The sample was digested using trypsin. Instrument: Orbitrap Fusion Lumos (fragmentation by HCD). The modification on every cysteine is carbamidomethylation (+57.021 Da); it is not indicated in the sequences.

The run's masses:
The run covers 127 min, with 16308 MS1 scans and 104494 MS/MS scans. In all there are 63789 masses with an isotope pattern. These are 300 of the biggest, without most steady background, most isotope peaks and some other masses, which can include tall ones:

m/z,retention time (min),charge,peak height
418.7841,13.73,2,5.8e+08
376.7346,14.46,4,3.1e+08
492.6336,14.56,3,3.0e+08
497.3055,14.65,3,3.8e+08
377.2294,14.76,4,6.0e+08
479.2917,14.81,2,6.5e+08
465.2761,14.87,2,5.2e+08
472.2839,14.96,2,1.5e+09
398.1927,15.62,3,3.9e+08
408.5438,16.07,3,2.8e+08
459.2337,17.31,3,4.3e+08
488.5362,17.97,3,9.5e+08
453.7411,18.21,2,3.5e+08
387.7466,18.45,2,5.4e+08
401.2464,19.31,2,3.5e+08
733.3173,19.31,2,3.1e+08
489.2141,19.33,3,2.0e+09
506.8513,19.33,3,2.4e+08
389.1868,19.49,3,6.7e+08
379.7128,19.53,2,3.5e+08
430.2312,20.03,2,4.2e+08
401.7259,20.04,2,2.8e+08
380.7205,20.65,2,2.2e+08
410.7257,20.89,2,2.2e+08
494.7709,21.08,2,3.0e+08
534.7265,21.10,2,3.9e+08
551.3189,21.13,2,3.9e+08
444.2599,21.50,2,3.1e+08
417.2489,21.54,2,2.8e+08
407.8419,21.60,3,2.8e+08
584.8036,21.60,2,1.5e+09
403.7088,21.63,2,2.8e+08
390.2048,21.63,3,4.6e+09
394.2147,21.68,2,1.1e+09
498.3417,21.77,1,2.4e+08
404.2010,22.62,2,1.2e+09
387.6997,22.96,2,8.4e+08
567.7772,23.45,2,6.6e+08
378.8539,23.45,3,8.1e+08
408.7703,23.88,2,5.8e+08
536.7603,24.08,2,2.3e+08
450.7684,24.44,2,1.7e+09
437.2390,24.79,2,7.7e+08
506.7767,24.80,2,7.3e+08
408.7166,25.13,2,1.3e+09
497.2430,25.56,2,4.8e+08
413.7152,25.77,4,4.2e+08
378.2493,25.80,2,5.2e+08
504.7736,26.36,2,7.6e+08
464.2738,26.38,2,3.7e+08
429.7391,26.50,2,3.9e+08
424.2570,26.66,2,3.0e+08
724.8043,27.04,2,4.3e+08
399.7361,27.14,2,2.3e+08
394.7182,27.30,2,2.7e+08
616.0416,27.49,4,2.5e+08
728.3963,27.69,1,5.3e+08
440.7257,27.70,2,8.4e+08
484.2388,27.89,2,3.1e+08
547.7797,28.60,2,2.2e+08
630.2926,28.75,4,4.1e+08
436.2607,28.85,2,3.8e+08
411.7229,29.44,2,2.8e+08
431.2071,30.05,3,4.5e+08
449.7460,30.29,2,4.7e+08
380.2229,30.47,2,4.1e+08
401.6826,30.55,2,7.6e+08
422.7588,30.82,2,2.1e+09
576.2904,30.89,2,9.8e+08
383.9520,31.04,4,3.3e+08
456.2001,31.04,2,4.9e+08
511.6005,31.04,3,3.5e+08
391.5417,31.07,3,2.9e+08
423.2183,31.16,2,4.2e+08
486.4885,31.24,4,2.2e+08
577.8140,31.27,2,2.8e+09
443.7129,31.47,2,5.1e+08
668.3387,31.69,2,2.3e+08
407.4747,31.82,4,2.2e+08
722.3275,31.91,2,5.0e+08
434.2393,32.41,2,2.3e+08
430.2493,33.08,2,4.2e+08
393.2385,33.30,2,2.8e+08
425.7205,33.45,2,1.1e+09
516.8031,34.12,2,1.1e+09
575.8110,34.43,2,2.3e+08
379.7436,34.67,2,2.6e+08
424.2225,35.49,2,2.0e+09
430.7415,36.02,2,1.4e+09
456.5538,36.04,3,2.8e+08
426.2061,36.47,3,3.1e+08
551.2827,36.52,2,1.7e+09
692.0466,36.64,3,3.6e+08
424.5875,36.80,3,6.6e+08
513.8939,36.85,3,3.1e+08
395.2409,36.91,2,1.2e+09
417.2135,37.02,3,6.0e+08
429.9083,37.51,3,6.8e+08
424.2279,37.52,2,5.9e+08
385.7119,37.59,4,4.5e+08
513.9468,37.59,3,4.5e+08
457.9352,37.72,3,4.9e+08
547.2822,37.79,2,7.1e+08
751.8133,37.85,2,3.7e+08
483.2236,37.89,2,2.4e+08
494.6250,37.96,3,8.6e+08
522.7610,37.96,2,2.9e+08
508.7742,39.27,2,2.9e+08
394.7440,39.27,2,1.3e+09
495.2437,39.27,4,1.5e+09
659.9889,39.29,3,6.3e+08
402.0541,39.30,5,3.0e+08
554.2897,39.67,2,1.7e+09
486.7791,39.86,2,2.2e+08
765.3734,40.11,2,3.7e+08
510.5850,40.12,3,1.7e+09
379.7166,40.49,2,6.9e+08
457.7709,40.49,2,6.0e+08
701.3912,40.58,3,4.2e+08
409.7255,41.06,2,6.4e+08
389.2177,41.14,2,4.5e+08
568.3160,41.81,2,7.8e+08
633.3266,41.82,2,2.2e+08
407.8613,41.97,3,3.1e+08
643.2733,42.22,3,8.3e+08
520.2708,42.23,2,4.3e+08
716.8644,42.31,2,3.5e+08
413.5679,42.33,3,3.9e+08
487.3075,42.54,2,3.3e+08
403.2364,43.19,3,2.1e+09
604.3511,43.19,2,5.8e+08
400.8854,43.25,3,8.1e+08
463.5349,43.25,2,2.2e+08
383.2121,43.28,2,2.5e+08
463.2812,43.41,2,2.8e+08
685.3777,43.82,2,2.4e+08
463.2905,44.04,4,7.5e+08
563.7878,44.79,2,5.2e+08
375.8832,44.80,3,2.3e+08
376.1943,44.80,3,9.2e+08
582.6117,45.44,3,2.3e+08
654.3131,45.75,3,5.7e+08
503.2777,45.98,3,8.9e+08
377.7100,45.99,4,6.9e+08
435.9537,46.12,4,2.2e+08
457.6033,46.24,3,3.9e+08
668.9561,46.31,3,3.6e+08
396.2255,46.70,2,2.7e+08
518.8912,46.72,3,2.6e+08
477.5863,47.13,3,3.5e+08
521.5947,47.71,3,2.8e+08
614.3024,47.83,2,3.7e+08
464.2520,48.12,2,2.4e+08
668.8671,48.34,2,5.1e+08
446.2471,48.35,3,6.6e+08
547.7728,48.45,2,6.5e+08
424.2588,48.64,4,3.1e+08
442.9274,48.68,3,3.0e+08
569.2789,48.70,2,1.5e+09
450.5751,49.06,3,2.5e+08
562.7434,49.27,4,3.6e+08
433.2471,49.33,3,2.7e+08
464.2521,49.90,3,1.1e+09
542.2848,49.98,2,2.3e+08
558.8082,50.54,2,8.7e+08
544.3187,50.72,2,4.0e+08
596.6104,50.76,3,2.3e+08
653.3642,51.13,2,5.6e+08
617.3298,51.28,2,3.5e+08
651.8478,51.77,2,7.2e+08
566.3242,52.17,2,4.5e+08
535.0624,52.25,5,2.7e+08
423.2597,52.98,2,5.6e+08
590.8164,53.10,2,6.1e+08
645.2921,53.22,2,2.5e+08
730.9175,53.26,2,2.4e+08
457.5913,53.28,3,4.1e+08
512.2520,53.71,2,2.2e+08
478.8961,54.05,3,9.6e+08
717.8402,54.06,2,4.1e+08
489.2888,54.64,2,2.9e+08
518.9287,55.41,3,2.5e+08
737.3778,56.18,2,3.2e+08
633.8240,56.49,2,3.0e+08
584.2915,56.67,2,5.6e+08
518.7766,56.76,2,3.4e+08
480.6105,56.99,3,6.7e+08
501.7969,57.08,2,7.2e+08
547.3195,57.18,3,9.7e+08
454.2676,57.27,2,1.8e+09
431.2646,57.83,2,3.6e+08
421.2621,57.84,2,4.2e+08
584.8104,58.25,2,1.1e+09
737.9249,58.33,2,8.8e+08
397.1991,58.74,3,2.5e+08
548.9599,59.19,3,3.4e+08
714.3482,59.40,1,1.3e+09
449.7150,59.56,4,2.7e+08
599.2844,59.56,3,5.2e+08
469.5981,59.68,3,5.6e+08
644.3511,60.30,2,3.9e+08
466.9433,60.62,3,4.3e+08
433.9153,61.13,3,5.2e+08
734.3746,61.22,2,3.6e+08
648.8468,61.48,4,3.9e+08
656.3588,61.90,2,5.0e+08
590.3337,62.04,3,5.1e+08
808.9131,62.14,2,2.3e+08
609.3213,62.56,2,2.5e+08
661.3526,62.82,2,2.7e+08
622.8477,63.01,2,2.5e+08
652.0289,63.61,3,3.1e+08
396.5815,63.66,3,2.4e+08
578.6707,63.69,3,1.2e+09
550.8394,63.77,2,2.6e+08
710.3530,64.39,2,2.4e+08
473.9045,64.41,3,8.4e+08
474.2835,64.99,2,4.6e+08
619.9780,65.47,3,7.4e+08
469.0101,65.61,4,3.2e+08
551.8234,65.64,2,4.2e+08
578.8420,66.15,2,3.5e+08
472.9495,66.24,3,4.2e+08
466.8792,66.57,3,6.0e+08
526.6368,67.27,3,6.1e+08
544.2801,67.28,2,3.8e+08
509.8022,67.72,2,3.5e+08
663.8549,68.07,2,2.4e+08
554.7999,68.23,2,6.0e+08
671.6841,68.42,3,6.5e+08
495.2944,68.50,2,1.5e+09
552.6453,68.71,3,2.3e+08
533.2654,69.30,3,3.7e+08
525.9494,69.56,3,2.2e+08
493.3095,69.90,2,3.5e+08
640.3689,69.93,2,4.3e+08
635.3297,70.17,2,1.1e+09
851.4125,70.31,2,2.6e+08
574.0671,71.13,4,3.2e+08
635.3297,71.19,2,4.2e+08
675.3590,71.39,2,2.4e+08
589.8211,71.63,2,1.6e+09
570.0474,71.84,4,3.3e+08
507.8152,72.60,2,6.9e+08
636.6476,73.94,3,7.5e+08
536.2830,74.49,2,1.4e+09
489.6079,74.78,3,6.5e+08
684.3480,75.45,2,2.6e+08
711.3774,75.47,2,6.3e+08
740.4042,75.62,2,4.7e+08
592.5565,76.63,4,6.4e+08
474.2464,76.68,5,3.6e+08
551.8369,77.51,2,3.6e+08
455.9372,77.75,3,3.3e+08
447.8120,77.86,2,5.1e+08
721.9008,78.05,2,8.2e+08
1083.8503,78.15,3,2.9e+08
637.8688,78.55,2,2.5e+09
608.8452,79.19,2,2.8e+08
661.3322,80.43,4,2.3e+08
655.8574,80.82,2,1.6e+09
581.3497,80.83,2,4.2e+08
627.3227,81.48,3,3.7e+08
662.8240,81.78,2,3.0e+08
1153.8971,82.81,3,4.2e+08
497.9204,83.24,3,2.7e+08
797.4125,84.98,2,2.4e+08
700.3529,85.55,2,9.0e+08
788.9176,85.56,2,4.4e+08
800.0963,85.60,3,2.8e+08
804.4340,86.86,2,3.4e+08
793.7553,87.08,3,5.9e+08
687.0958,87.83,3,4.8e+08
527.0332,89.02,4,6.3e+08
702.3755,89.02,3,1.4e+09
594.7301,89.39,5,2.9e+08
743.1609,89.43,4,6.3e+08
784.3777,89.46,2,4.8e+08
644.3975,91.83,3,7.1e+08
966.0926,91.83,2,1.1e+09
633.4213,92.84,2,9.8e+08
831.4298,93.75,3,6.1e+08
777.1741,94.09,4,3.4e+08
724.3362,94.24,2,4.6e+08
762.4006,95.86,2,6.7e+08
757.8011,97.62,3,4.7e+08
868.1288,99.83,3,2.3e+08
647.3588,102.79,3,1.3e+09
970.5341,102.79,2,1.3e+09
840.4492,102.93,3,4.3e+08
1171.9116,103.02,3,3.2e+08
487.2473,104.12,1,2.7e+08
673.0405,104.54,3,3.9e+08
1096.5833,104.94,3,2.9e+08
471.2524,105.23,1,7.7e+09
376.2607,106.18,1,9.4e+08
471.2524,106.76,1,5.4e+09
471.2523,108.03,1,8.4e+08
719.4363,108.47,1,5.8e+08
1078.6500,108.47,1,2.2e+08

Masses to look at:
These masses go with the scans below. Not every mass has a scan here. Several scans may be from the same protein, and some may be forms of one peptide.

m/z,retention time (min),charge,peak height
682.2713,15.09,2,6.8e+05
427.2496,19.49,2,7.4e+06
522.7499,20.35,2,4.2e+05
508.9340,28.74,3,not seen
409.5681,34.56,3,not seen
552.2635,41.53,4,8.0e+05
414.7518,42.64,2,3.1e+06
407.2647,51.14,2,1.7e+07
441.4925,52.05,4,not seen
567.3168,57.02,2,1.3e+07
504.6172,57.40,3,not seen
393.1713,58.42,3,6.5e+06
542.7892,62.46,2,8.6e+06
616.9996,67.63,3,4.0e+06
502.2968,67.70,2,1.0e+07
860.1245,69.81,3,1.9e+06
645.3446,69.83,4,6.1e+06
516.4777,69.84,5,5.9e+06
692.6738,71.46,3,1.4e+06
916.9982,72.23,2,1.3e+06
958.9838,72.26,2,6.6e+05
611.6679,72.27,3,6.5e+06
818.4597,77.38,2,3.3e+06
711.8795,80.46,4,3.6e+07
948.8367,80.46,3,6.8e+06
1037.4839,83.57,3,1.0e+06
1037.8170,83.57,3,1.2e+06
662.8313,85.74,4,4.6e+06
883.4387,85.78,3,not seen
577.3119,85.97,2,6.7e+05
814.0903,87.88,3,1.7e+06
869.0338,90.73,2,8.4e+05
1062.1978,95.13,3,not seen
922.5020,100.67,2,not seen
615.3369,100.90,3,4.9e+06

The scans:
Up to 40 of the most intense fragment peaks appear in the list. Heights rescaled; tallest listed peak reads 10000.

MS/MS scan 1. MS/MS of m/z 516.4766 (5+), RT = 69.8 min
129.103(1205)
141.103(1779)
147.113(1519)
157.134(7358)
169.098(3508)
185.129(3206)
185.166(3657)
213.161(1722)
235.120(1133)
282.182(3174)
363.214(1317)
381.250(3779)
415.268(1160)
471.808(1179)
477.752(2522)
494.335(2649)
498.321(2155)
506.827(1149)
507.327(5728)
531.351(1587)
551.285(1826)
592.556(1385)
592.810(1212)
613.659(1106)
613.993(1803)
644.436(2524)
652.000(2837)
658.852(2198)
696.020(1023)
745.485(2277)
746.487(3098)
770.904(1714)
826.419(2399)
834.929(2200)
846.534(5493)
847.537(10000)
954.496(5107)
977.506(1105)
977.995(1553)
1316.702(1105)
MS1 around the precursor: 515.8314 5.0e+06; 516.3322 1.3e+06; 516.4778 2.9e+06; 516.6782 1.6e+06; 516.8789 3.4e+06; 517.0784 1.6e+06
Peptide candidates:
1. VLPALMDGIQSHPHKPFYTIGEK 0.90
Assignments: y1 at 147.113, y8 at 954.496, y8++ at 477.752, y11 at 1316.702, y11++ at 658.852, y13++ at 770.904, y14++ at 834.929, y16+++ at 613.659, y17++ at 977.506, y17+++ at 652.000, b2 at 213.161, b4 at 381.250, b5 at 494.335, y1-H2O at 129.103, y14-NH3++ at 826.419, a2 at 185.166, internal LPA at 282.182, internal PHK at 363.214, y16+++ isotope at 613.993

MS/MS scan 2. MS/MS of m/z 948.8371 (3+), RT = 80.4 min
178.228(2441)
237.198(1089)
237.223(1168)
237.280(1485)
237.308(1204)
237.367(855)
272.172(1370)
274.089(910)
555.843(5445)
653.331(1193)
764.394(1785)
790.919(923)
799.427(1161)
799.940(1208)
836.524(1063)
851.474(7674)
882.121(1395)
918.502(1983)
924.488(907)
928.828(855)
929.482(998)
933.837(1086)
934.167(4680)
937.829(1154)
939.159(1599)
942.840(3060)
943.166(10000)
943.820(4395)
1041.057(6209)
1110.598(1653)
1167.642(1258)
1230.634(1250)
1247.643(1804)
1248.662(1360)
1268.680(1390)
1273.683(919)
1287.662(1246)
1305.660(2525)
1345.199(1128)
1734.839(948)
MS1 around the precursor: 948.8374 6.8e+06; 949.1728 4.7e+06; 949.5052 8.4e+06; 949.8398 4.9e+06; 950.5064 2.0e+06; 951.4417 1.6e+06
Peptide candidates:
1. YETTIRPICLPCTEGSIQALRLPR 0.60
Assignments: y2 at 272.172, y10++ at 555.843, y14++ at 799.427, y18++ at 1041.057, b6 at 764.394, b10 at 1247.643, b14 at 1734.839, b21++ at 1230.634, y7-NH3 at 836.524, y14-NH3++ at 790.919, y19-NH3++ at 1110.598, parent-H2O+++ at 942.840, parent-NH3+++ at 943.166

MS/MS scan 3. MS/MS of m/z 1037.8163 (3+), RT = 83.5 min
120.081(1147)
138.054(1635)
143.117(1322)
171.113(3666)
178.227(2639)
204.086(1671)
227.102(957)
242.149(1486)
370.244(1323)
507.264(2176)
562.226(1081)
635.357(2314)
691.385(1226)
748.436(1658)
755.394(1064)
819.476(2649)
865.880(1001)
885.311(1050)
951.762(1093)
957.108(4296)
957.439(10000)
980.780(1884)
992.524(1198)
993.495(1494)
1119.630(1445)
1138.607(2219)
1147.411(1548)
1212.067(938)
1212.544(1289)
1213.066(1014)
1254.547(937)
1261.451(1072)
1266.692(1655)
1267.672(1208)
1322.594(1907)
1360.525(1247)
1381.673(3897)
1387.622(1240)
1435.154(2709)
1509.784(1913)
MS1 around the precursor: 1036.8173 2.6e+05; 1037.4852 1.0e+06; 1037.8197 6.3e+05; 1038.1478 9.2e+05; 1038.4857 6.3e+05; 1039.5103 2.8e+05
Peptide candidates:
1. VAAPEGYDCYFDNVGGEFSNVAITQMKK via the M+1 peak 0.75
2. VAAPEGYDCYFDN[Deamidated]VGGEFSNVAITQMKK 0.15
The 1 Da shift has two readings: isotope or deamidation.
Assignments, assuming the first: y5 at 635.357, y6 at 748.436, y7 at 819.476, y10 at 1119.630, y11 at 1266.692, y14 at 1509.784, y14++ at 755.394, y21++ at 1212.067, y25++ at 1435.154, y25+++ at 957.108, y26+++ at 980.780, b2 at 171.113, b3 at 242.149, b6-H2O at 507.264, a2 at 143.117, immonium F at 120.081, y25+++ isotope at 957.439

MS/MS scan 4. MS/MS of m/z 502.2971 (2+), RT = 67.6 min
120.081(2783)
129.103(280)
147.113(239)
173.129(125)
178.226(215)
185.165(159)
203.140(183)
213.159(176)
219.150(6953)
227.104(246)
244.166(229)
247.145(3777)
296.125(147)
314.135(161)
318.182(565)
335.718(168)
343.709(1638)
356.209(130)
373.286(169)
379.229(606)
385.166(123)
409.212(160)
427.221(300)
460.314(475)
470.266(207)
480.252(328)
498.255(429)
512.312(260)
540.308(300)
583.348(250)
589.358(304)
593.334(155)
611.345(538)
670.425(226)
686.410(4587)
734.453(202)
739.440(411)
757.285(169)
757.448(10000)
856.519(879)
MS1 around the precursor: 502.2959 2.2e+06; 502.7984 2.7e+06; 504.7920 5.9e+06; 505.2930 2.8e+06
Peptide candidates:
1. FVAPESLLK 0.99
Assignments: y1 at 147.113, y3 at 373.286, y4 at 460.314, y5 at 589.358, y6 at 686.410, y6++ at 343.709, y7 at 757.448, y7++ at 379.229, y8 at 856.519, b2 at 247.145, b3 at 318.182, y1-H2O at 129.103, y7-H2O at 739.440, a2 at 219.150, internal PE at 227.104, internal PES-H2O at 296.125, internal PES at 314.135, internal PESL at 427.221, internal PESLL at 540.308, immonium F at 120.081

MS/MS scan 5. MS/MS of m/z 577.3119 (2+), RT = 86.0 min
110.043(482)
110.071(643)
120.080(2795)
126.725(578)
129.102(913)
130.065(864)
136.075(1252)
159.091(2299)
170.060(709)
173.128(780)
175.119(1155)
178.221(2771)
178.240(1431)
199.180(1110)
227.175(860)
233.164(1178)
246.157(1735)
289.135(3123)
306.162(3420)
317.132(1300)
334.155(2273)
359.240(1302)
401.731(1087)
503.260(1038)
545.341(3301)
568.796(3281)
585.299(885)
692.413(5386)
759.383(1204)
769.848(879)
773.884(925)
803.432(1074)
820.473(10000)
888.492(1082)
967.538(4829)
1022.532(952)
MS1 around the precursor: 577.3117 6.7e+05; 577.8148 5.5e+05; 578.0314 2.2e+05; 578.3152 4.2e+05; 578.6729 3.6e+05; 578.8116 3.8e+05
Peptide candidates:
1. WFQFSVLAR 0.99
Assignments: y1 at 175.119, y2 at 246.157, y3 at 359.240, y5 at 545.341, y6 at 692.413, y7 at 820.473, y8 at 967.538, b2 at 334.155, y7-NH3 at 803.432, y7-H2O++ at 401.731, a2 at 306.162, parent-NH3++ at 568.796, immonium F at 120.080, immonium W at 159.091

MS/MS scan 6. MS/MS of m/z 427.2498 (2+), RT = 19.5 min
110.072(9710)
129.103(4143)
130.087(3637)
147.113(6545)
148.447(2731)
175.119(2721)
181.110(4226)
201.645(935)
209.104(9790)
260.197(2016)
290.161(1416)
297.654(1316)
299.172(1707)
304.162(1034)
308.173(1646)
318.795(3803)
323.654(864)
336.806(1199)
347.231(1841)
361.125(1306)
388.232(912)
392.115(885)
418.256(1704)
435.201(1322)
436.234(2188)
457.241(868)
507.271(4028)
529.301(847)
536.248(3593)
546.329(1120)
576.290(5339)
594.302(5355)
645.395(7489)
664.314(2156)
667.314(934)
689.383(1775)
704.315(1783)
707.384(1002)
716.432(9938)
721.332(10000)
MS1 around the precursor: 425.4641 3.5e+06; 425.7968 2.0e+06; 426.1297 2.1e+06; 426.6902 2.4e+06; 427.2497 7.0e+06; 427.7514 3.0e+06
Peptide candidates:
1. HAVQASIK 0.99
Assignments: y1 at 147.113, y2 at 260.197, y3 at 347.231, y5 at 546.329, y6 at 645.395, y7 at 716.432, b2 at 209.104, b3 at 308.173, b4 at 436.234, b5 at 507.271, b6 at 594.302, b6++ at 297.654, b7 at 707.384, y1-H2O at 129.103, y1-NH3 at 130.087, y5-NH3 at 529.301, b3-H2O at 290.161, b6-H2O at 576.290, a2 at 181.110, internal AVQ at 299.172, immonium H at 110.072
Probable co-eluting peptide: MGQTMER, charge 2, m/z 426.69; its peaks: y1 at 175.119, y2 at 304.162, y3 at 435.201, y4 at 536.248, y5 at 664.314, y6 at 721.332

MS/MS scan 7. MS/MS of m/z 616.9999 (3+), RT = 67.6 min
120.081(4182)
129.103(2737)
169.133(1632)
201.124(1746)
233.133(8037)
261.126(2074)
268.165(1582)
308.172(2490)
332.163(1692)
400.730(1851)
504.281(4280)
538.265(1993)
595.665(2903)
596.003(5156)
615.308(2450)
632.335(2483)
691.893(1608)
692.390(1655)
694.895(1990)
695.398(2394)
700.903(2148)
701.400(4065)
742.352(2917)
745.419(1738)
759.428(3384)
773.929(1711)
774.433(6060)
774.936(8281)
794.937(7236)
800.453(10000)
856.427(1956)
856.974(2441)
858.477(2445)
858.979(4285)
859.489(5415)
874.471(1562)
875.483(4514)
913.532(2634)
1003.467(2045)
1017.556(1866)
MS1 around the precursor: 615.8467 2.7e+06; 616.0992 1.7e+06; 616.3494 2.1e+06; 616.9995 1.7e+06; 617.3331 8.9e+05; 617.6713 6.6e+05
Peptide candidates:
1. M[Oxidation]IAEFAEKLPNTELVK 0.90
Assignments: y7 at 800.453, y7++ at 400.730, y8 at 913.532, y12++ at 694.895, y13++ at 759.428, y14++ at 794.937, b2 at 261.126, b3 at 332.163, y1-H2O at 129.103, b3-CH4SO at 268.165, a2 at 233.133, parent-CH4SO+++ at 595.665, immonium F at 120.081, parent-CH4SO+++ isotope at 596.003, y12++ isotope at 695.398
Probable co-eluting peptide: IGHPKPALLHSTFFPALQGAQTK, charge 4, m/z 615.60; its peaks: b3 at 308.172, y5 at 504.281, y6 at 632.335, y7 at 745.419

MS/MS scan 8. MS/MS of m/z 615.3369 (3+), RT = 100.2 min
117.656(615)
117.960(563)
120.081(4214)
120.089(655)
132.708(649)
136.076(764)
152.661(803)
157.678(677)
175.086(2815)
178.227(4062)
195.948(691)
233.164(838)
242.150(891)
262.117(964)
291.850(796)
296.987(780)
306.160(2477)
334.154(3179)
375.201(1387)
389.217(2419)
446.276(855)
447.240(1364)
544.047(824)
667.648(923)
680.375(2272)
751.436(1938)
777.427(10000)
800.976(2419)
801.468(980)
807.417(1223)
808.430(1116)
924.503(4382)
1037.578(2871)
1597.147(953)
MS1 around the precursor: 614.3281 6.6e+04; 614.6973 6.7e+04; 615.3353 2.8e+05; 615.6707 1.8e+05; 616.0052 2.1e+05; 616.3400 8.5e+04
Peptide candidates:
1. FWLFNVLFPPHTTPK 0.90
Assignments: y6 at 680.375, y7 at 777.427, y7++ at 389.217, y8 at 924.503, y9 at 1037.578, b2 at 334.154, b3 at 447.240, b6 at 807.417, a2 at 306.160, internal FN at 262.117, internal LFN at 375.201, immonium F at 120.081

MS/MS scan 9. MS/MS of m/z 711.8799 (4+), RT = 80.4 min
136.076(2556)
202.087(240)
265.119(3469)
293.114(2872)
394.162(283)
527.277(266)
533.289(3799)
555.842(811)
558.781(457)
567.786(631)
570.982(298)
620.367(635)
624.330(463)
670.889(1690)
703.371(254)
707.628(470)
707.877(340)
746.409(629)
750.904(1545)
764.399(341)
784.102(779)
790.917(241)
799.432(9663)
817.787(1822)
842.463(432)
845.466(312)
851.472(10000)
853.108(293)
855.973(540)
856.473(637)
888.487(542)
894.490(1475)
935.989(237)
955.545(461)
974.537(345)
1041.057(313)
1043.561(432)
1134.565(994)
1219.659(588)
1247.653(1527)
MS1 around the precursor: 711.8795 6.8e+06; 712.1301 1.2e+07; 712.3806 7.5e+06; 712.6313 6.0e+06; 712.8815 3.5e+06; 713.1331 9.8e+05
Peptide candidates:
1. YETTIRPICLPCTEGSIQALRLPR 0.99
Assignments: y10++ at 555.842, y11++ at 620.367, y12++ at 670.889, y13++ at 750.904, y14++ at 799.432, y14+++ at 533.289, y15++ at 855.973, y15+++ at 570.982, y16++ at 935.989, y18++ at 1041.057, y19+++ at 746.409, y20+++ at 784.102, y21+++ at 817.787, y22+++ at 851.472, y23+++ at 894.490, b2 at 293.114, b3 at 394.162, b6 at 764.399, b8 at 974.537, b9 at 1134.565, b9++ at 567.786, b10 at 1247.653, b10++ at 624.330, y14-NH3++ at 790.917, b9-H2O++ at 558.781, a2 at 265.119, a10 at 1219.659, parent-NH3++++ at 707.628, internal RPIC at 527.277, immonium Y at 136.076, parent-NH3++++ isotope at 707.877, y15++ isotope at 856.473

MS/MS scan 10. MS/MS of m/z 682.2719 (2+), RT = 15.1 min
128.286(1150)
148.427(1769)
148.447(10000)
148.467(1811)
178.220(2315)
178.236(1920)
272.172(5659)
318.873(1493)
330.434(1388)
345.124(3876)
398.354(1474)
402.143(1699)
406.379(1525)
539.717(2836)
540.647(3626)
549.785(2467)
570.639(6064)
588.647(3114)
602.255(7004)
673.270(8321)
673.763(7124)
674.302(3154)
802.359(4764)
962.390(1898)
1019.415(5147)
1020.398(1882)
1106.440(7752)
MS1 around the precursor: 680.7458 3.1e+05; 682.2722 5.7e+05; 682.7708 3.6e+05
Peptide candidates:
1. CPSGCQCNQPR 0.99
Assignments: y2 at 272.172, y5 at 674.302, y6 at 802.359, y7 at 962.390, y8 at 1019.415, y9 at 1106.440, y10++ at 602.255, b3 at 345.124, b4 at 402.143, parent-H2O++ at 673.270

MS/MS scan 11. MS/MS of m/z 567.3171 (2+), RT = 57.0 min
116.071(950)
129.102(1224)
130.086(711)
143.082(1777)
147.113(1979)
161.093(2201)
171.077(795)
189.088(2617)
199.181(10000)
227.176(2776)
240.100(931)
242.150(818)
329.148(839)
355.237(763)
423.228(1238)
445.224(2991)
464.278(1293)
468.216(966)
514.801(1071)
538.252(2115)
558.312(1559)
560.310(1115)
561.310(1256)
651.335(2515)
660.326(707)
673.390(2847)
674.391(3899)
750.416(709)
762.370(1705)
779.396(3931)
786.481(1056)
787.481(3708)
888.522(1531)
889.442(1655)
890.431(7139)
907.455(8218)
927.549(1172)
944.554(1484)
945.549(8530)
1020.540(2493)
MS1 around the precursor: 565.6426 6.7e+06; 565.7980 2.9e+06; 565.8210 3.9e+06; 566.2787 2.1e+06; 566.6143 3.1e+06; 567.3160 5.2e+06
Peptide candidates:
1. IIQQLDFEK 0.99
Assignments: y1 at 147.113, y3 at 423.228, y4 at 538.252, y5 at 651.335, y6 at 779.396, y7 at 907.455, y8 at 1020.540, b2 at 227.176, b3 at 355.237, y1-H2O at 129.102, y1-NH3 at 130.086, y6-NH3 at 762.370, y7-H2O at 889.442, y7-NH3 at 890.431, y7-H2O++ at 445.224, a2 at 199.181, parent-H2O++ at 558.312, internal IQ at 242.150

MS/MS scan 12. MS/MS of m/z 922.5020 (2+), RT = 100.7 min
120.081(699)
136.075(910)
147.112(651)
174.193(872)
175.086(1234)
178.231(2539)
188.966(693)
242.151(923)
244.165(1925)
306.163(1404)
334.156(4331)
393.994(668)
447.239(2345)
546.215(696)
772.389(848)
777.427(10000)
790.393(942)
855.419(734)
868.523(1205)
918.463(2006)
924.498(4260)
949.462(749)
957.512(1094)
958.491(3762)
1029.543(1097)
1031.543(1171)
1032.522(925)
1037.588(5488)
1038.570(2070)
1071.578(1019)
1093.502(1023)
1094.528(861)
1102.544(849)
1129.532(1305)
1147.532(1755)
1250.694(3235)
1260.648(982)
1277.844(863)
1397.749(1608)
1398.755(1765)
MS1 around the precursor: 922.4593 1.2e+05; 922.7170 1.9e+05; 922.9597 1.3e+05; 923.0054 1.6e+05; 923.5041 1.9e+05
The same neutral mass as scan 8, at another charge and at about the same time. Recurring here: that scan's b2, b3, y7, y8 and y9.
Peptide candidates:
1. FWLFNVLFPPHTTPK 0.99
Assignments: y1 at 147.112, y2 at 244.165, y7 at 777.427, y8 at 924.498, y9 at 1037.588, y11 at 1250.694, y12 at 1397.749, b2 at 334.156, b3 at 447.239, b11 at 1398.755, b6-NH3 at 790.393, a2 at 306.163, immonium F at 120.081

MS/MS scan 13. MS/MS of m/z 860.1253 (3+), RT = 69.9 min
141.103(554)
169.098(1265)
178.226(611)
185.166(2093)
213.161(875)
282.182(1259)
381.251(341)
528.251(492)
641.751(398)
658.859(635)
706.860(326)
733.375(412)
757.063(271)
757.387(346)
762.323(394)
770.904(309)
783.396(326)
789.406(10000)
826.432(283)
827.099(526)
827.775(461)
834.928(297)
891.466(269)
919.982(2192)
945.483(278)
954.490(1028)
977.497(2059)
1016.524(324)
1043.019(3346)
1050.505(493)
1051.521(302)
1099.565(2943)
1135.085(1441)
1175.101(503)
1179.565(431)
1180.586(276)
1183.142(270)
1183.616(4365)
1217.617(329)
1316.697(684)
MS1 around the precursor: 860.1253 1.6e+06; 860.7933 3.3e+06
Same neutral mass as scan 1, in a different charge state and at about the same time. Shared peaks include that scan's b2, b4, y8, y11, y11++, y13++, y14++ and y17++.
Peptide candidates:
1. VLPALMDGIQSHPHKPFYTIGEK 0.99
Assignments: y8 at 954.490, y11 at 1316.697, y11++ at 658.859, y13++ at 770.904, y14++ at 834.928, y15++ at 891.466, y16++ at 919.982, y17++ at 977.497, y18++ at 1043.019, y19++ at 1099.565, y20++ at 1135.085, y21++ at 1183.616, y21+++ at 789.406, y22+++ at 827.099, b2 at 213.161, b4 at 381.251, b18++ at 1016.524, y21-NH3++ at 1175.101, a2 at 185.166, internal PA-CO at 141.103, internal PA at 169.098, internal LPA at 282.182, internal PALMD at 528.251

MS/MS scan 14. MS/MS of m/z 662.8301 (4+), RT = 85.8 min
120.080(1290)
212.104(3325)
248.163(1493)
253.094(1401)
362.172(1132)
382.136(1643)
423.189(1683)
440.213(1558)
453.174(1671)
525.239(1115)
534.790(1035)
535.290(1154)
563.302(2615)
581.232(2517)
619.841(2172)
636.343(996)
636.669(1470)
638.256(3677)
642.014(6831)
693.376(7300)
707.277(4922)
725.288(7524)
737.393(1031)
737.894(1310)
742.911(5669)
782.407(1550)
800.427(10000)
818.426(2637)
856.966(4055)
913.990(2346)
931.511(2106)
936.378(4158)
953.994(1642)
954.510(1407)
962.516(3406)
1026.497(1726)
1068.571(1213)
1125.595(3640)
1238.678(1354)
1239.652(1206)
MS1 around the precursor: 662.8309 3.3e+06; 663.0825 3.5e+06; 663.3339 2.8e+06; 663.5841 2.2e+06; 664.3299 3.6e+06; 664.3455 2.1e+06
Peptide candidates:
1. DHEAQGSPNIDVFLGHINVEDITK 0.99
Assignments: y2 at 248.163, y7 at 818.426, y8 at 931.511, y9 at 1068.571, y9++ at 534.790, y10 at 1125.595, y10++ at 563.302, y11 at 1238.678, y11++ at 619.841, y12++ at 693.376, y13++ at 742.911, y14++ at 800.427, y15++ at 856.966, y16++ at 913.990, y17++ at 962.516, y17+++ at 642.014, b2 at 253.094, b3 at 382.136, b4 at 453.174, b5 at 581.232, b6 at 638.256, b7 at 725.288, b9 at 936.378, b10++ at 525.239, y17-NH3++ at 953.994, b7-H2O at 707.277, internal PN at 212.104, internal DVF at 362.172, internal PNID at 440.213, immonium F at 120.080, y9++ isotope at 535.290

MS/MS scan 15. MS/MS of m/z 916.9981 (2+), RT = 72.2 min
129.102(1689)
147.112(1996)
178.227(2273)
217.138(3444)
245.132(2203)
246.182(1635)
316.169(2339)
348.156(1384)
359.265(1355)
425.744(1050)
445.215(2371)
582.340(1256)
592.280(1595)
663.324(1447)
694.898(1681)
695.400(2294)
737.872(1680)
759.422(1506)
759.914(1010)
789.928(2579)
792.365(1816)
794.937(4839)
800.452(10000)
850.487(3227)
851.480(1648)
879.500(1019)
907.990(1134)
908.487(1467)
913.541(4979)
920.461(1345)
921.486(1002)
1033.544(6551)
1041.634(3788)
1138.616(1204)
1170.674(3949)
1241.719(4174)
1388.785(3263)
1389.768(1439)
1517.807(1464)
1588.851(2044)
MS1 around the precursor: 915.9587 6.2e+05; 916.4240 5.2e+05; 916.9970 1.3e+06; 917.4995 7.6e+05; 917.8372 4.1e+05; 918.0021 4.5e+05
Against scan 7, the neutral mass is about 16.00 Da lighter. The peaks in common include that scan's y7, y8, y12++, y13++ and y14++. Moved by the same mass: scan 7's b2 to 245.132, b3 to 316.169.
Peptide candidates:
1. MIAEFAEKLPNTELVK 0.99
Assignments: y1 at 147.112, y2 at 246.182, y3 at 359.265, y7 at 800.452, y8 at 913.541, y9 at 1041.634, y10 at 1170.674, y11 at 1241.719, y12 at 1388.785, y12++ at 694.898, y13 at 1517.807, y13++ at 759.422, y14 at 1588.851, y14++ at 794.937, y15++ at 851.480, b2 at 245.132, b3 at 316.169, b4 at 445.215, b5 at 592.280, b6 at 663.324, b7 at 792.365, b8 at 920.461, b9 at 1033.544, b13++ at 737.872, y1-H2O at 129.102, a2 at 217.138, parent-H2O++ at 907.990, parent-NH3++ at 908.487, internal AEF at 348.156, y12++ isotope at 695.400

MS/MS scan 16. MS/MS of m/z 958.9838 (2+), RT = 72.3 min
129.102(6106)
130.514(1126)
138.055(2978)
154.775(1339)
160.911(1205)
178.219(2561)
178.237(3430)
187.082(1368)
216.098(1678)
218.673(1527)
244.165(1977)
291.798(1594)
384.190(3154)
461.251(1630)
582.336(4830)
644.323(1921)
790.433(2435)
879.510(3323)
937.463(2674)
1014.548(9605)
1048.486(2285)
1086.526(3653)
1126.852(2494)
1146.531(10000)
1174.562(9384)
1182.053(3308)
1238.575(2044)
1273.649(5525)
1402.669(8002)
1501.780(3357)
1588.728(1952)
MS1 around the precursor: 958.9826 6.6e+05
Peptide candidates:
1. TGGLSVEVCGPALSQQWK 0.90
Assignments: y3 at 461.251, y9 at 1014.548, y10 at 1174.562, y11 at 1273.649, y12 at 1402.669, b3 at 216.098, b7 at 644.323, y1-H2O at 129.102

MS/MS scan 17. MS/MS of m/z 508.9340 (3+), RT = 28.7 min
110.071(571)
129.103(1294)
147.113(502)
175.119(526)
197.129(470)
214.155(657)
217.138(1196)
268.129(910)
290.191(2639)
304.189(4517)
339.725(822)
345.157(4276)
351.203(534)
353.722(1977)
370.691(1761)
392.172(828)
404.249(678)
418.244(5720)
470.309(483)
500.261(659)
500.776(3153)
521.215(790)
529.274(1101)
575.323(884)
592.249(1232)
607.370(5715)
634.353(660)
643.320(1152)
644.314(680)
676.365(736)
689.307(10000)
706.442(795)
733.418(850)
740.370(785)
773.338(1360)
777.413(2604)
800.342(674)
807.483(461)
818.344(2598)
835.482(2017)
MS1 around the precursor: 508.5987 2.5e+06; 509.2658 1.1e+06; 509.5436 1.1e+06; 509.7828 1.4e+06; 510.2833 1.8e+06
Peptide candidates:
1. LRVTHVEPAECGR via the M+1 peak 0.99
Assignments: y1 at 175.119, y3 at 392.172, y4 at 521.215, y5 at 592.249, y6 at 689.307, y6++ at 345.157, y7 at 818.344, b4 at 470.309, b5 at 607.370, b5++ at 304.189, b6 at 706.442, b6++ at 353.722, b7 at 835.482, b7++ at 418.244, y7-H2O at 800.342, a7 at 807.483, immonium H at 110.071

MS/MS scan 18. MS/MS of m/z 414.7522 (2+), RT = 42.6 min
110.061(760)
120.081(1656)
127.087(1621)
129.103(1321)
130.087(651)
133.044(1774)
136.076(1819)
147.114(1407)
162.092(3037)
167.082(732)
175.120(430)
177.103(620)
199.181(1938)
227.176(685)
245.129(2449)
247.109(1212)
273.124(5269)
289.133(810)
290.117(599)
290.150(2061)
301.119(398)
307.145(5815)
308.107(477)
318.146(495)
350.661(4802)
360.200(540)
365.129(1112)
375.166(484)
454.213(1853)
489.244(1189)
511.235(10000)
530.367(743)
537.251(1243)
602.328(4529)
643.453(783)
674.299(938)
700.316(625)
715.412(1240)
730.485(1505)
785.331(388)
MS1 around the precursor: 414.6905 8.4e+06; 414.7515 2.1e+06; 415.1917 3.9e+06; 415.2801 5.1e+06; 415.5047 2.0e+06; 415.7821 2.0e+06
Peptide candidates:
1. ILIEANR 0.70
2. LLLENAR 0.25
Different peptides fit this precursor.
Assignments, assuming the first: y1 at 175.120, y3 at 360.200, y4 at 489.244, y5 at 602.328, y6 at 715.412, b2 at 227.176, a2 at 199.181

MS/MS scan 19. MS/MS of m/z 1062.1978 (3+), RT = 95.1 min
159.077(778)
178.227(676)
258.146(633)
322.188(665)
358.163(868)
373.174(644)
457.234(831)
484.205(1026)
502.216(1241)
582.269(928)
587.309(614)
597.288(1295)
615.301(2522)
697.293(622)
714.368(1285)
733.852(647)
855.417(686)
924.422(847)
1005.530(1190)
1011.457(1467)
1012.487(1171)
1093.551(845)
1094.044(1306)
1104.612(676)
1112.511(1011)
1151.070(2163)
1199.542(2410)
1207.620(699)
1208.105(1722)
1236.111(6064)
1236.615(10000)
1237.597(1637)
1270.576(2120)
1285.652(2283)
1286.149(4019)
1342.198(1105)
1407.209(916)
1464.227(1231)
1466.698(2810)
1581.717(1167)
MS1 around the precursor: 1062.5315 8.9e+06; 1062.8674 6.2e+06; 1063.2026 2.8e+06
Peptide candidates:
1. SAVDELVGIDYSLLKDPVASTSNLDMEFR 0.99
Assignments: y2 at 322.188, y4 at 582.269, y5 at 697.293, y7 at 924.422, y8 at 1011.457, y9 at 1112.511, y10 at 1199.542, y11 at 1270.576, y13 at 1466.698, y13++ at 733.852, y14 at 1581.717, y15++ at 855.417, y19++ at 1093.551, y20++ at 1151.070, y21++ at 1207.620, y22++ at 1236.111, y23++ at 1285.652, y24++ at 1342.198, y26++ at 1464.227, b2 at 159.077, b3 at 258.146, b4 at 373.174, b5 at 502.216, b6 at 615.301, b7 at 714.368, b5-H2O at 484.205, b6-H2O at 597.288, a6 at 587.309, internal DEL at 358.163, internal VDEL at 457.234, y19++ isotope at 1094.044, y22++ isotope at 1236.615, y23++ isotope at 1286.149

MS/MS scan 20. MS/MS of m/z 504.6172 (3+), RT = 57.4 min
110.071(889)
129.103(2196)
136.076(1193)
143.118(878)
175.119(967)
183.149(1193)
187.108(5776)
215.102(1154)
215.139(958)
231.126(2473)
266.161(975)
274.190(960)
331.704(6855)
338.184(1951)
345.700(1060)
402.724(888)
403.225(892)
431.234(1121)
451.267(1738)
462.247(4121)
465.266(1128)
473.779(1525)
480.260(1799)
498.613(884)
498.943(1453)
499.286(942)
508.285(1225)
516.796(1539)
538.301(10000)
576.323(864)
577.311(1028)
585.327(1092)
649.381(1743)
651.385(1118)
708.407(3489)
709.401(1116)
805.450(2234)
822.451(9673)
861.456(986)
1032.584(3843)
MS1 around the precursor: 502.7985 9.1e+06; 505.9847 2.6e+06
Peptide candidates:
1. DVKHPLNGLSLYR 0.99
Assignments: y1 at 175.119, y2 at 338.184, y3 at 451.267, y4 at 538.301, y5 at 651.385, y6 at 708.407, y7 at 822.451, y9 at 1032.584, y9++ at 516.796, y10++ at 585.327, y11++ at 649.381, b2 at 215.102, b4 at 480.260, b5 at 577.311, b6++ at 345.700, b7++ at 402.724, b8 at 861.456, b8++ at 431.234, y9-NH3++ at 508.285, y10-H2O++ at 576.323, b4-H2O at 462.247, a2 at 187.108, parent-H2O+++ at 498.613, parent-NH3+++ at 498.943, internal KH at 266.161, immonium H at 110.071, immonium Y at 136.076, b7++ isotope at 403.225

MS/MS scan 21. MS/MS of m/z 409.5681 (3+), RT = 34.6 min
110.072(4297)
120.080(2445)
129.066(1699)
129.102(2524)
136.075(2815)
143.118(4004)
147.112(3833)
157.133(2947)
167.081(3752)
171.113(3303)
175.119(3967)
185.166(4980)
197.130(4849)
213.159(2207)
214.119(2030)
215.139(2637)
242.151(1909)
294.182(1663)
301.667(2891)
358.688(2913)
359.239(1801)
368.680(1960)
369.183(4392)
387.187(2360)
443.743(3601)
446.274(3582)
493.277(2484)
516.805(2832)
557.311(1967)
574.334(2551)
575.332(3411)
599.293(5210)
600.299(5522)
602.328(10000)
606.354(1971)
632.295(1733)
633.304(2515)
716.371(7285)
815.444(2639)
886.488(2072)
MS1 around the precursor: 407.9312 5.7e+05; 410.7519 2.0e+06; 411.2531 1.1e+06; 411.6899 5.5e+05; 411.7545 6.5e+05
Peptide candidates:
1. GALVAVNPSDRK 0.99
Assignments: y1 at 147.112, y5 at 602.328, y5++ at 301.667, y6 at 716.371, y6++ at 358.688, y7 at 815.444, y8 at 886.488, y8++ at 443.743, y9++ at 493.277, b2 at 129.066, b3 at 242.151, y1-H2O at 129.102

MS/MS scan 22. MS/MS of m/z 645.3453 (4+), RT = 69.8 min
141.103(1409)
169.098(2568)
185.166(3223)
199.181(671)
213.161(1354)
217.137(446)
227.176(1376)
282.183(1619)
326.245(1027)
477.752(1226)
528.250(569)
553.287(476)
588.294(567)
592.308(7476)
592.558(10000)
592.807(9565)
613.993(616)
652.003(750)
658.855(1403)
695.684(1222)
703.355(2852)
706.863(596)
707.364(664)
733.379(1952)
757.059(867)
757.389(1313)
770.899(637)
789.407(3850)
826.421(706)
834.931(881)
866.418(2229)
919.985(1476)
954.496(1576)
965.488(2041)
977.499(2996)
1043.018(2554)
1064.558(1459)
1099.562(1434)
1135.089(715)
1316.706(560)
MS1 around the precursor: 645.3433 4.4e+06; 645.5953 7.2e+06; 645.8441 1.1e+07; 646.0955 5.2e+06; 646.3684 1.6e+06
Same neutral mass as scan 13, at another charge and at about the same time. The peaks in common include scan 13's y13++, y14++, y16++, y17++, y18++, y19++, y20++ and y21+++.
Peptide candidates:
1. VLPALMDGIQSHPHKPFYTIGEK 0.90
Assignments: y8 at 954.496, y8++ at 477.752, y11 at 1316.706, y11++ at 658.855, y13++ at 770.899, y14++ at 834.931, y16++ at 919.985, y17++ at 977.499, y17+++ at 652.003, y18++ at 1043.018, y18+++ at 695.684, y19++ at 1099.562, y19+++ at 733.379, y20++ at 1135.089, y20+++ at 757.059, y21+++ at 789.407, y21++++ at 592.308, b2 at 213.161, y14-NH3++ at 826.421, a2 at 185.166, internal LPA at 282.183, internal PALMD at 528.250, y21++++ isotope at 592.558, y21++++ 2nd isotope at 592.807, y20+++ isotope at 757.389

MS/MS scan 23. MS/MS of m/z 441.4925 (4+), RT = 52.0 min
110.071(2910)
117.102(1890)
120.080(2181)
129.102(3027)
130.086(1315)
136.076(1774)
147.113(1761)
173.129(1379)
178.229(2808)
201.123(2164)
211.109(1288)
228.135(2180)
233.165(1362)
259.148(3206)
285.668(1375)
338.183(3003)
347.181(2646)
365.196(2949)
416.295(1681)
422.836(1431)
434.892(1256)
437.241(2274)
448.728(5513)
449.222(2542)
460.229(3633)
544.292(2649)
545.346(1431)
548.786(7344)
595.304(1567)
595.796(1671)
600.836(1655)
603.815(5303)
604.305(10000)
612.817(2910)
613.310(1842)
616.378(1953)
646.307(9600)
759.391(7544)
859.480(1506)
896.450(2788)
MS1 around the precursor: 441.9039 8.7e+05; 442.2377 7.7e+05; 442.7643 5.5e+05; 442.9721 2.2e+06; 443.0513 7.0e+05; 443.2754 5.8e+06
Peptide candidates:
1. HVQPTLDLNEAELRK 0.99
Assignments: y1 at 147.113, y3 at 416.295, y4 at 545.346, y5 at 616.378, y7 at 859.480, y9++ at 544.292, y10++ at 600.836, b3 at 365.196, y1-H2O at 129.102, y1-NH3 at 130.086, b3-H2O at 347.181, parent-NH3++++ at 437.241, immonium H at 110.071
Probable co-eluting peptide: VQSLHLWNNGR, charge 3, m/z 441.90; its peaks: b2 at 228.135, y4 at 460.229, y5 at 646.307, y6 at 759.391, y7 at 896.450

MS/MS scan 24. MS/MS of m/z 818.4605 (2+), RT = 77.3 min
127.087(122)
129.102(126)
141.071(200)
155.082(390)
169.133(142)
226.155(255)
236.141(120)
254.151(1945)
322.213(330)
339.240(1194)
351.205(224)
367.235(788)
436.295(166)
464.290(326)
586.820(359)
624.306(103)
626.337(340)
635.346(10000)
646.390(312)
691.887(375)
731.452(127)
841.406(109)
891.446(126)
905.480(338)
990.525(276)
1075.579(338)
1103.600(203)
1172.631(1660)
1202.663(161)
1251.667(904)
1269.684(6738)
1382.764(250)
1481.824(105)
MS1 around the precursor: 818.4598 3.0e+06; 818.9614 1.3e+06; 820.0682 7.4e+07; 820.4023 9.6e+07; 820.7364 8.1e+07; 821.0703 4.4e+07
Peptide candidates:
1. GPVLPPGLSGDGSLLTR 0.90
Assignments: y6 at 646.390, y9 at 905.480, y11 at 1075.579, y12 at 1172.631, y12++ at 586.820, y13 at 1269.684, y13++ at 635.346, y14 at 1382.764, y14++ at 691.887, b2 at 155.082, b3 at 254.151, b4 at 367.235, b5 at 464.290, b8 at 731.452, b11 at 990.525, y13-H2O at 1251.667, y13-H2O++ at 626.337, b3-H2O at 236.141, a2 at 127.087, a3 at 226.155, a4 at 339.240, a5 at 436.295

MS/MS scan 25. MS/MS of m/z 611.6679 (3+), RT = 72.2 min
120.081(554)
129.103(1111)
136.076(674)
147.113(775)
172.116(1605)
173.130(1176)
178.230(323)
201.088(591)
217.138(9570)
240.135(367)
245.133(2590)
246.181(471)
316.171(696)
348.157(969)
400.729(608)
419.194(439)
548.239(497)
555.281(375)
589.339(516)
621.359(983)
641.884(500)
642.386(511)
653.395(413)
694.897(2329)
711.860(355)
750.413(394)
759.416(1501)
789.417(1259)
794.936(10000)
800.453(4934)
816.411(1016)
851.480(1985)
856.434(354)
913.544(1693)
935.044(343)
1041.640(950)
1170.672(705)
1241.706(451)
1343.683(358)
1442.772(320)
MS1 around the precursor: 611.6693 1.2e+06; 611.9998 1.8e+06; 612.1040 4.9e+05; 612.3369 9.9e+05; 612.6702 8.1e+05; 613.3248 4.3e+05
The same neutral mass as scan 15, in a different charge state and at about the same time. Recurring here: that scan's y8, y9, y10, y11, y12++, y13++, y14++ and y15++.
Peptide candidates:
1. MIAEFAEKLPNTELVK 0.99
Assignments: y1 at 147.113, y2 at 246.181, y7 at 800.453, y7++ at 400.729, y8 at 913.544, y9 at 1041.640, y10 at 1170.672, y11 at 1241.706, y11++ at 621.359, y12++ at 694.897, y13++ at 759.416, y14++ at 794.936, y15++ at 851.480, b2 at 245.133, b3 at 316.171, y1-H2O at 129.103, y13-H2O++ at 750.413, a2 at 217.138, internal AE at 201.088, internal AEF at 348.157, internal AEFA at 419.194, internal PNTEL at 555.281, immonium F at 120.081

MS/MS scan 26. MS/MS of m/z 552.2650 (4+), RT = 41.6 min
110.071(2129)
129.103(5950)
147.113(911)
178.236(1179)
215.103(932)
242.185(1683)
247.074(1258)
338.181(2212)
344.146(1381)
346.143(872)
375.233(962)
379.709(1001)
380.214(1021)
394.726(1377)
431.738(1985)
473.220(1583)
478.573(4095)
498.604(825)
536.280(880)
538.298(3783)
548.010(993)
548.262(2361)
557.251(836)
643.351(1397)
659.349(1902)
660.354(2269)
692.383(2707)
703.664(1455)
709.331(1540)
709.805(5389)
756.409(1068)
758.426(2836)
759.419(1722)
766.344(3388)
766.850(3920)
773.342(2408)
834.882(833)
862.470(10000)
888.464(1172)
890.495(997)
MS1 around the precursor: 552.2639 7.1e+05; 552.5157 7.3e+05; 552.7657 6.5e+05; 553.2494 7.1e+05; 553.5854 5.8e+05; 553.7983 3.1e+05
Peptide candidates:
1. VSARDEDMGRDGEIHYSIR 0.90
Assignments: y3 at 375.233, y4 at 538.298, y5++ at 338.181, y6++ at 394.726, y12+++ at 478.573, b7 at 773.342, b13++ at 709.805, b14++ at 766.344, b15++ at 834.882, parent-NH3++++ at 548.010, immonium H at 110.071, parent-NH3++++ isotope at 548.262, b14++ isotope at 766.850

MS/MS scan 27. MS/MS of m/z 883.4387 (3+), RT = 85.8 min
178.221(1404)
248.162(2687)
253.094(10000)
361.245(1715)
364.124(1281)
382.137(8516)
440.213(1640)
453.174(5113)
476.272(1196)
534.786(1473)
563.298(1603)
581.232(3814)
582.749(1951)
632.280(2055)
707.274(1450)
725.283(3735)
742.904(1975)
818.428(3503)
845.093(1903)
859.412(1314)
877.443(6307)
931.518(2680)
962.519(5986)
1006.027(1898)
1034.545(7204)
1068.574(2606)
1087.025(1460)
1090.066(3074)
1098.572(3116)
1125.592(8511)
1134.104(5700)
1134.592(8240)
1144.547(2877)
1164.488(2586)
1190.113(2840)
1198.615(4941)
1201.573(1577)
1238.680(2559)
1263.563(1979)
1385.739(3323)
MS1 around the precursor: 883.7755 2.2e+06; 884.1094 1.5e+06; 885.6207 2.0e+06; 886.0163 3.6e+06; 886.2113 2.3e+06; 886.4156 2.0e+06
Same neutral mass as scan 14, at another charge and at about the same time. Shared peaks include that scan's y8, y9, y9++, y10, y10++, y11, y13++ and y17++.
Peptide candidates:
1. DHEAQGSPNIDVFLGHINVEDITK 0.99
Assignments: y2 at 248.162, y3 at 361.245, y4 at 476.272, y7 at 818.428, y8 at 931.518, y9 at 1068.574, y9++ at 534.786, y10 at 1125.592, y10++ at 563.298, y11 at 1238.680, y12 at 1385.739, y13++ at 742.904, y17++ at 962.519, y18++ at 1006.027, y19++ at 1034.545, y20++ at 1098.572, y21++ at 1134.104, y22++ at 1198.615, y23+++ at 845.093, b2 at 253.094, b3 at 382.137, b4 at 453.174, b5 at 581.232, b7 at 725.283, b11 at 1164.488, b11++ at 582.749, b12 at 1263.563, b12++ at 632.280, b16++ at 859.412, b20++ at 1087.025, b21++ at 1144.547, y20-NH3++ at 1090.066, y22-NH3++ at 1190.113, b3-H2O at 364.124, b7-H2O at 707.274, parent-H2O+++ at 877.443, internal PNID at 440.213

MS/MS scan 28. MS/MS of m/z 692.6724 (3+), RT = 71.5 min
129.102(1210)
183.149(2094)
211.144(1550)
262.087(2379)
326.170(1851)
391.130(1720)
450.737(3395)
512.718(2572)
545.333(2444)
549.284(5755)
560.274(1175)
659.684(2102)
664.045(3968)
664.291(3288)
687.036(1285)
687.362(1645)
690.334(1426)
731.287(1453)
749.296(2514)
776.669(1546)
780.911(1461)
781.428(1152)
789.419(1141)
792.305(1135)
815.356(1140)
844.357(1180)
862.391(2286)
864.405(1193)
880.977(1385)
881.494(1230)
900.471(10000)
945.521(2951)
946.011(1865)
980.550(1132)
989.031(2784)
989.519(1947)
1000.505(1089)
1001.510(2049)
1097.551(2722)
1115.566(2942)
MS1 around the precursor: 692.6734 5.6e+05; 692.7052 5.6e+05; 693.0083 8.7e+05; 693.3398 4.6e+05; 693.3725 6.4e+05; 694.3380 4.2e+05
Peptide candidates:
1. TCEMGGLLVNTPEEPTLSK 0.90
Assignments: y5 at 545.333, y8 at 900.471, y8++ at 450.737, y9 at 1001.510, y10 at 1115.566, b2 at 262.087, b3 at 391.130, b7 at 749.296, b8 at 862.391, y1-H2O at 129.102, y10-H2O at 1097.551, y10-H2O++ at 549.284, b7-H2O at 731.287, b8-H2O at 844.357

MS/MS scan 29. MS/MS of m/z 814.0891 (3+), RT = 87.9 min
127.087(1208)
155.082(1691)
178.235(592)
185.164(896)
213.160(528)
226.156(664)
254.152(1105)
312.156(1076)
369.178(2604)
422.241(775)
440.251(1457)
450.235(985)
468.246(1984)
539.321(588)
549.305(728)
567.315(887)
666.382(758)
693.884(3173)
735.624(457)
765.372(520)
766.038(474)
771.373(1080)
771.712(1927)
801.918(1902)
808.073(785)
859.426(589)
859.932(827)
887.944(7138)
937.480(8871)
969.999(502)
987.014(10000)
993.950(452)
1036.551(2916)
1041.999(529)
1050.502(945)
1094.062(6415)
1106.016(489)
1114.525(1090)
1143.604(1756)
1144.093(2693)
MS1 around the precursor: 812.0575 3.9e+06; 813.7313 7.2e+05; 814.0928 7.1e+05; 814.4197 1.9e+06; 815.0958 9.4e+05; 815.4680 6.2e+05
Peptide candidates:
1. GPVDVVVGDTDYRGFAVLYLER 0.90
Assignments: y11++ at 693.884, y13++ at 801.918, y14++ at 859.426, y15++ at 887.944, y16++ at 937.480, y17++ at 987.014, y18++ at 1036.551, y19++ at 1094.062, y20++ at 1143.604, b2 at 155.082, b3 at 254.152, b4 at 369.178, b5 at 468.246, b6 at 567.315, b7 at 666.382, b5-H2O at 450.235, b6-H2O at 549.305, a2 at 127.087, a3 at 226.156, a5 at 440.251, a6 at 539.321, internal VL-CO at 185.164, internal VL at 213.160, internal PVD at 312.156, y14++ isotope at 859.932

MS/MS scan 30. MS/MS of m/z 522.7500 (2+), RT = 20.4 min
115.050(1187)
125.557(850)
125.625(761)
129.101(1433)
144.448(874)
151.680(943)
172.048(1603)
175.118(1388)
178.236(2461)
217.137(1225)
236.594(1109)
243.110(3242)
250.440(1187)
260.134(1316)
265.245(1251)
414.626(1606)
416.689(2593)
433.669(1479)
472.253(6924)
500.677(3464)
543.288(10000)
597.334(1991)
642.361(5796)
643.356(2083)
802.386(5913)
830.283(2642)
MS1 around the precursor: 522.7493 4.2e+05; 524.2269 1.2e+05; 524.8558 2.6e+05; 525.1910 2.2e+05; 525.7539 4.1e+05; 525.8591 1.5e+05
Peptide candidates:
1. GGQCVAPAER 0.99
Assignments: y1 at 175.118, y4 at 472.253, y5 at 543.288, y6 at 642.361, y7 at 802.386, b2 at 115.050, b3 at 243.110

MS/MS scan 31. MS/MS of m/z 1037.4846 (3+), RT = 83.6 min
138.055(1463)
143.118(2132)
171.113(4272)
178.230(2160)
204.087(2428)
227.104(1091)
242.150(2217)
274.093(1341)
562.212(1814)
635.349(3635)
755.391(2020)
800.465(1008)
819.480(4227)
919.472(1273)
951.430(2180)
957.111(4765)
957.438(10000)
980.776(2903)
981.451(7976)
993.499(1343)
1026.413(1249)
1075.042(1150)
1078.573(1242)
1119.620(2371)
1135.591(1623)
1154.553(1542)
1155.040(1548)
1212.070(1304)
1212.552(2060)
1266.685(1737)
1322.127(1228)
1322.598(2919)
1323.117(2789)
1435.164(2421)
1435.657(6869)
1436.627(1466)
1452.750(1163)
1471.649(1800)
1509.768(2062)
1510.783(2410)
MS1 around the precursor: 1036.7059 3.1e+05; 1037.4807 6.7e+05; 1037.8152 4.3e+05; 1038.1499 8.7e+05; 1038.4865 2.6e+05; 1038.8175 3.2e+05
Peptide candidates:
1. VAAPEGYDCYFDNVGGEFSNVAITQMKK 0.90
Assignments: y5 at 635.349, y7 at 819.480, y10 at 1119.620, y11 at 1266.685, y13 at 1452.750, y14 at 1509.768, y14++ at 755.391, y17++ at 919.472, y20++ at 1154.553, y21++ at 1212.070, y25++ at 1435.164, y26+++ at 980.776, b2 at 171.113, b3 at 242.150, a2 at 143.118, internal PEGYD at 562.212, y25++ isotope at 1435.657, y14 isotope at 1510.783

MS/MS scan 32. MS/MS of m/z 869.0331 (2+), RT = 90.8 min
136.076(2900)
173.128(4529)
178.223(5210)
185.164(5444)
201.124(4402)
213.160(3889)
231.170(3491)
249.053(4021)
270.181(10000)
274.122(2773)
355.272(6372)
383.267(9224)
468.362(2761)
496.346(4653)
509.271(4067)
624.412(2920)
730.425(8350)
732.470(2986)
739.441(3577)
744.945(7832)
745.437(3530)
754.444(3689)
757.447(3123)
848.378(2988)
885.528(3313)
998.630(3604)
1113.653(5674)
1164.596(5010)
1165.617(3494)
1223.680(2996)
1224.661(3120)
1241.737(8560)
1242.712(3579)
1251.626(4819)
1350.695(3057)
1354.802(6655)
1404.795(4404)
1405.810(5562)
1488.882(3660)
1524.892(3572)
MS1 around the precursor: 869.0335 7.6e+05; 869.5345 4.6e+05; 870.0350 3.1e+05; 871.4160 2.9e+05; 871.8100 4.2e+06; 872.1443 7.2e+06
Peptide candidates:
1. IVGLIQDLKPNTITVL 0.99
Assignments: y2 at 231.170, y7 at 757.447, y8 at 885.528, y9 at 998.630, y10 at 1113.653, y12 at 1354.802, y14 at 1524.892, b2 at 213.160, b3 at 270.181, b4 at 383.267, b5 at 496.346, b6 at 624.412, b7 at 739.441, y11-H2O at 1223.680, y14-NH3++ at 754.444, b14-H2O at 1488.882, b14-H2O++ at 744.945, b14-NH3++ at 745.437, a2 at 185.164, a4 at 355.272, internal TV-CO at 173.128, internal TV at 201.124

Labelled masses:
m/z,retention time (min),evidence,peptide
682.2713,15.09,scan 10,CPSGCQCNQPR
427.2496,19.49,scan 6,HAVQASIK
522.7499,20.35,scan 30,GGQCVAPAER
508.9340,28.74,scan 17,LRVTHVEPAECGR via the M+1 peak
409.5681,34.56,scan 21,GALVAVNPSDRK
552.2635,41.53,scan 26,VSARDEDMGRDGEIHYSIR
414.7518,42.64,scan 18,ILIEANR (uncertain)
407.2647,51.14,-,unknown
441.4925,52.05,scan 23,HVQPTLDLNEAELRK
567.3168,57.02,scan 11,IIQQLDFEK
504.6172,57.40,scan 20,DVKHPLNGLSLYR
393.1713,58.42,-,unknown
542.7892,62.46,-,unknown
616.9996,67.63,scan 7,M[Oxidation]IAEFAEKLPNTELVK
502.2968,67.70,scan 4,FVAPESLLK
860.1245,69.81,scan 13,VLPALMDGIQSHPHKPFYTIGEK
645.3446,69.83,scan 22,VLPALMDGIQSHPHKPFYTIGEK
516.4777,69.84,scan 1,VLPALMDGIQSHPHKPFYTIGEK
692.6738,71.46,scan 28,TCEMGGLLVNTPEEPTLSK
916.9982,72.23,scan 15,MIAEFAEKLPNTELVK
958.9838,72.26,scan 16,TGGLSVEVCGPALSQQWK
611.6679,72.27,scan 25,MIAEFAEKLPNTELVK
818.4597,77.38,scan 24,GPVLPPGLSGDGSLLTR
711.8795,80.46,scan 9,YETTIRPICLPCTEGSIQALRLPR
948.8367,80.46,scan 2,YETTIRPICLPCTEGSIQALRLPR (uncertain)
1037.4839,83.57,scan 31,VAAPEGYDCYFDNVGGEFSNVAITQMKK
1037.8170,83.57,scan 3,VAAPEGYDCYFDNVGGEFSNVAITQMKK via the M+1 peak (uncertain)
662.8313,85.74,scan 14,DHEAQGSPNIDVFLGHINVEDITK
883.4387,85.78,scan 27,DHEAQGSPNIDVFLGHINVEDITK
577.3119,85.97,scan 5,WFQFSVLAR
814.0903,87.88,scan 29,GPVDVVVGDTDYRGFAVLYLER
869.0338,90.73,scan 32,IVGLIQDLKPNTITVL
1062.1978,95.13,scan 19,SAVDELVGIDYSLLKDPVASTSNLDMEFR
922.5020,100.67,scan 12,FWLFNVLFPPHTTPK
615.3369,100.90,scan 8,FWLFNVLFPPHTTPK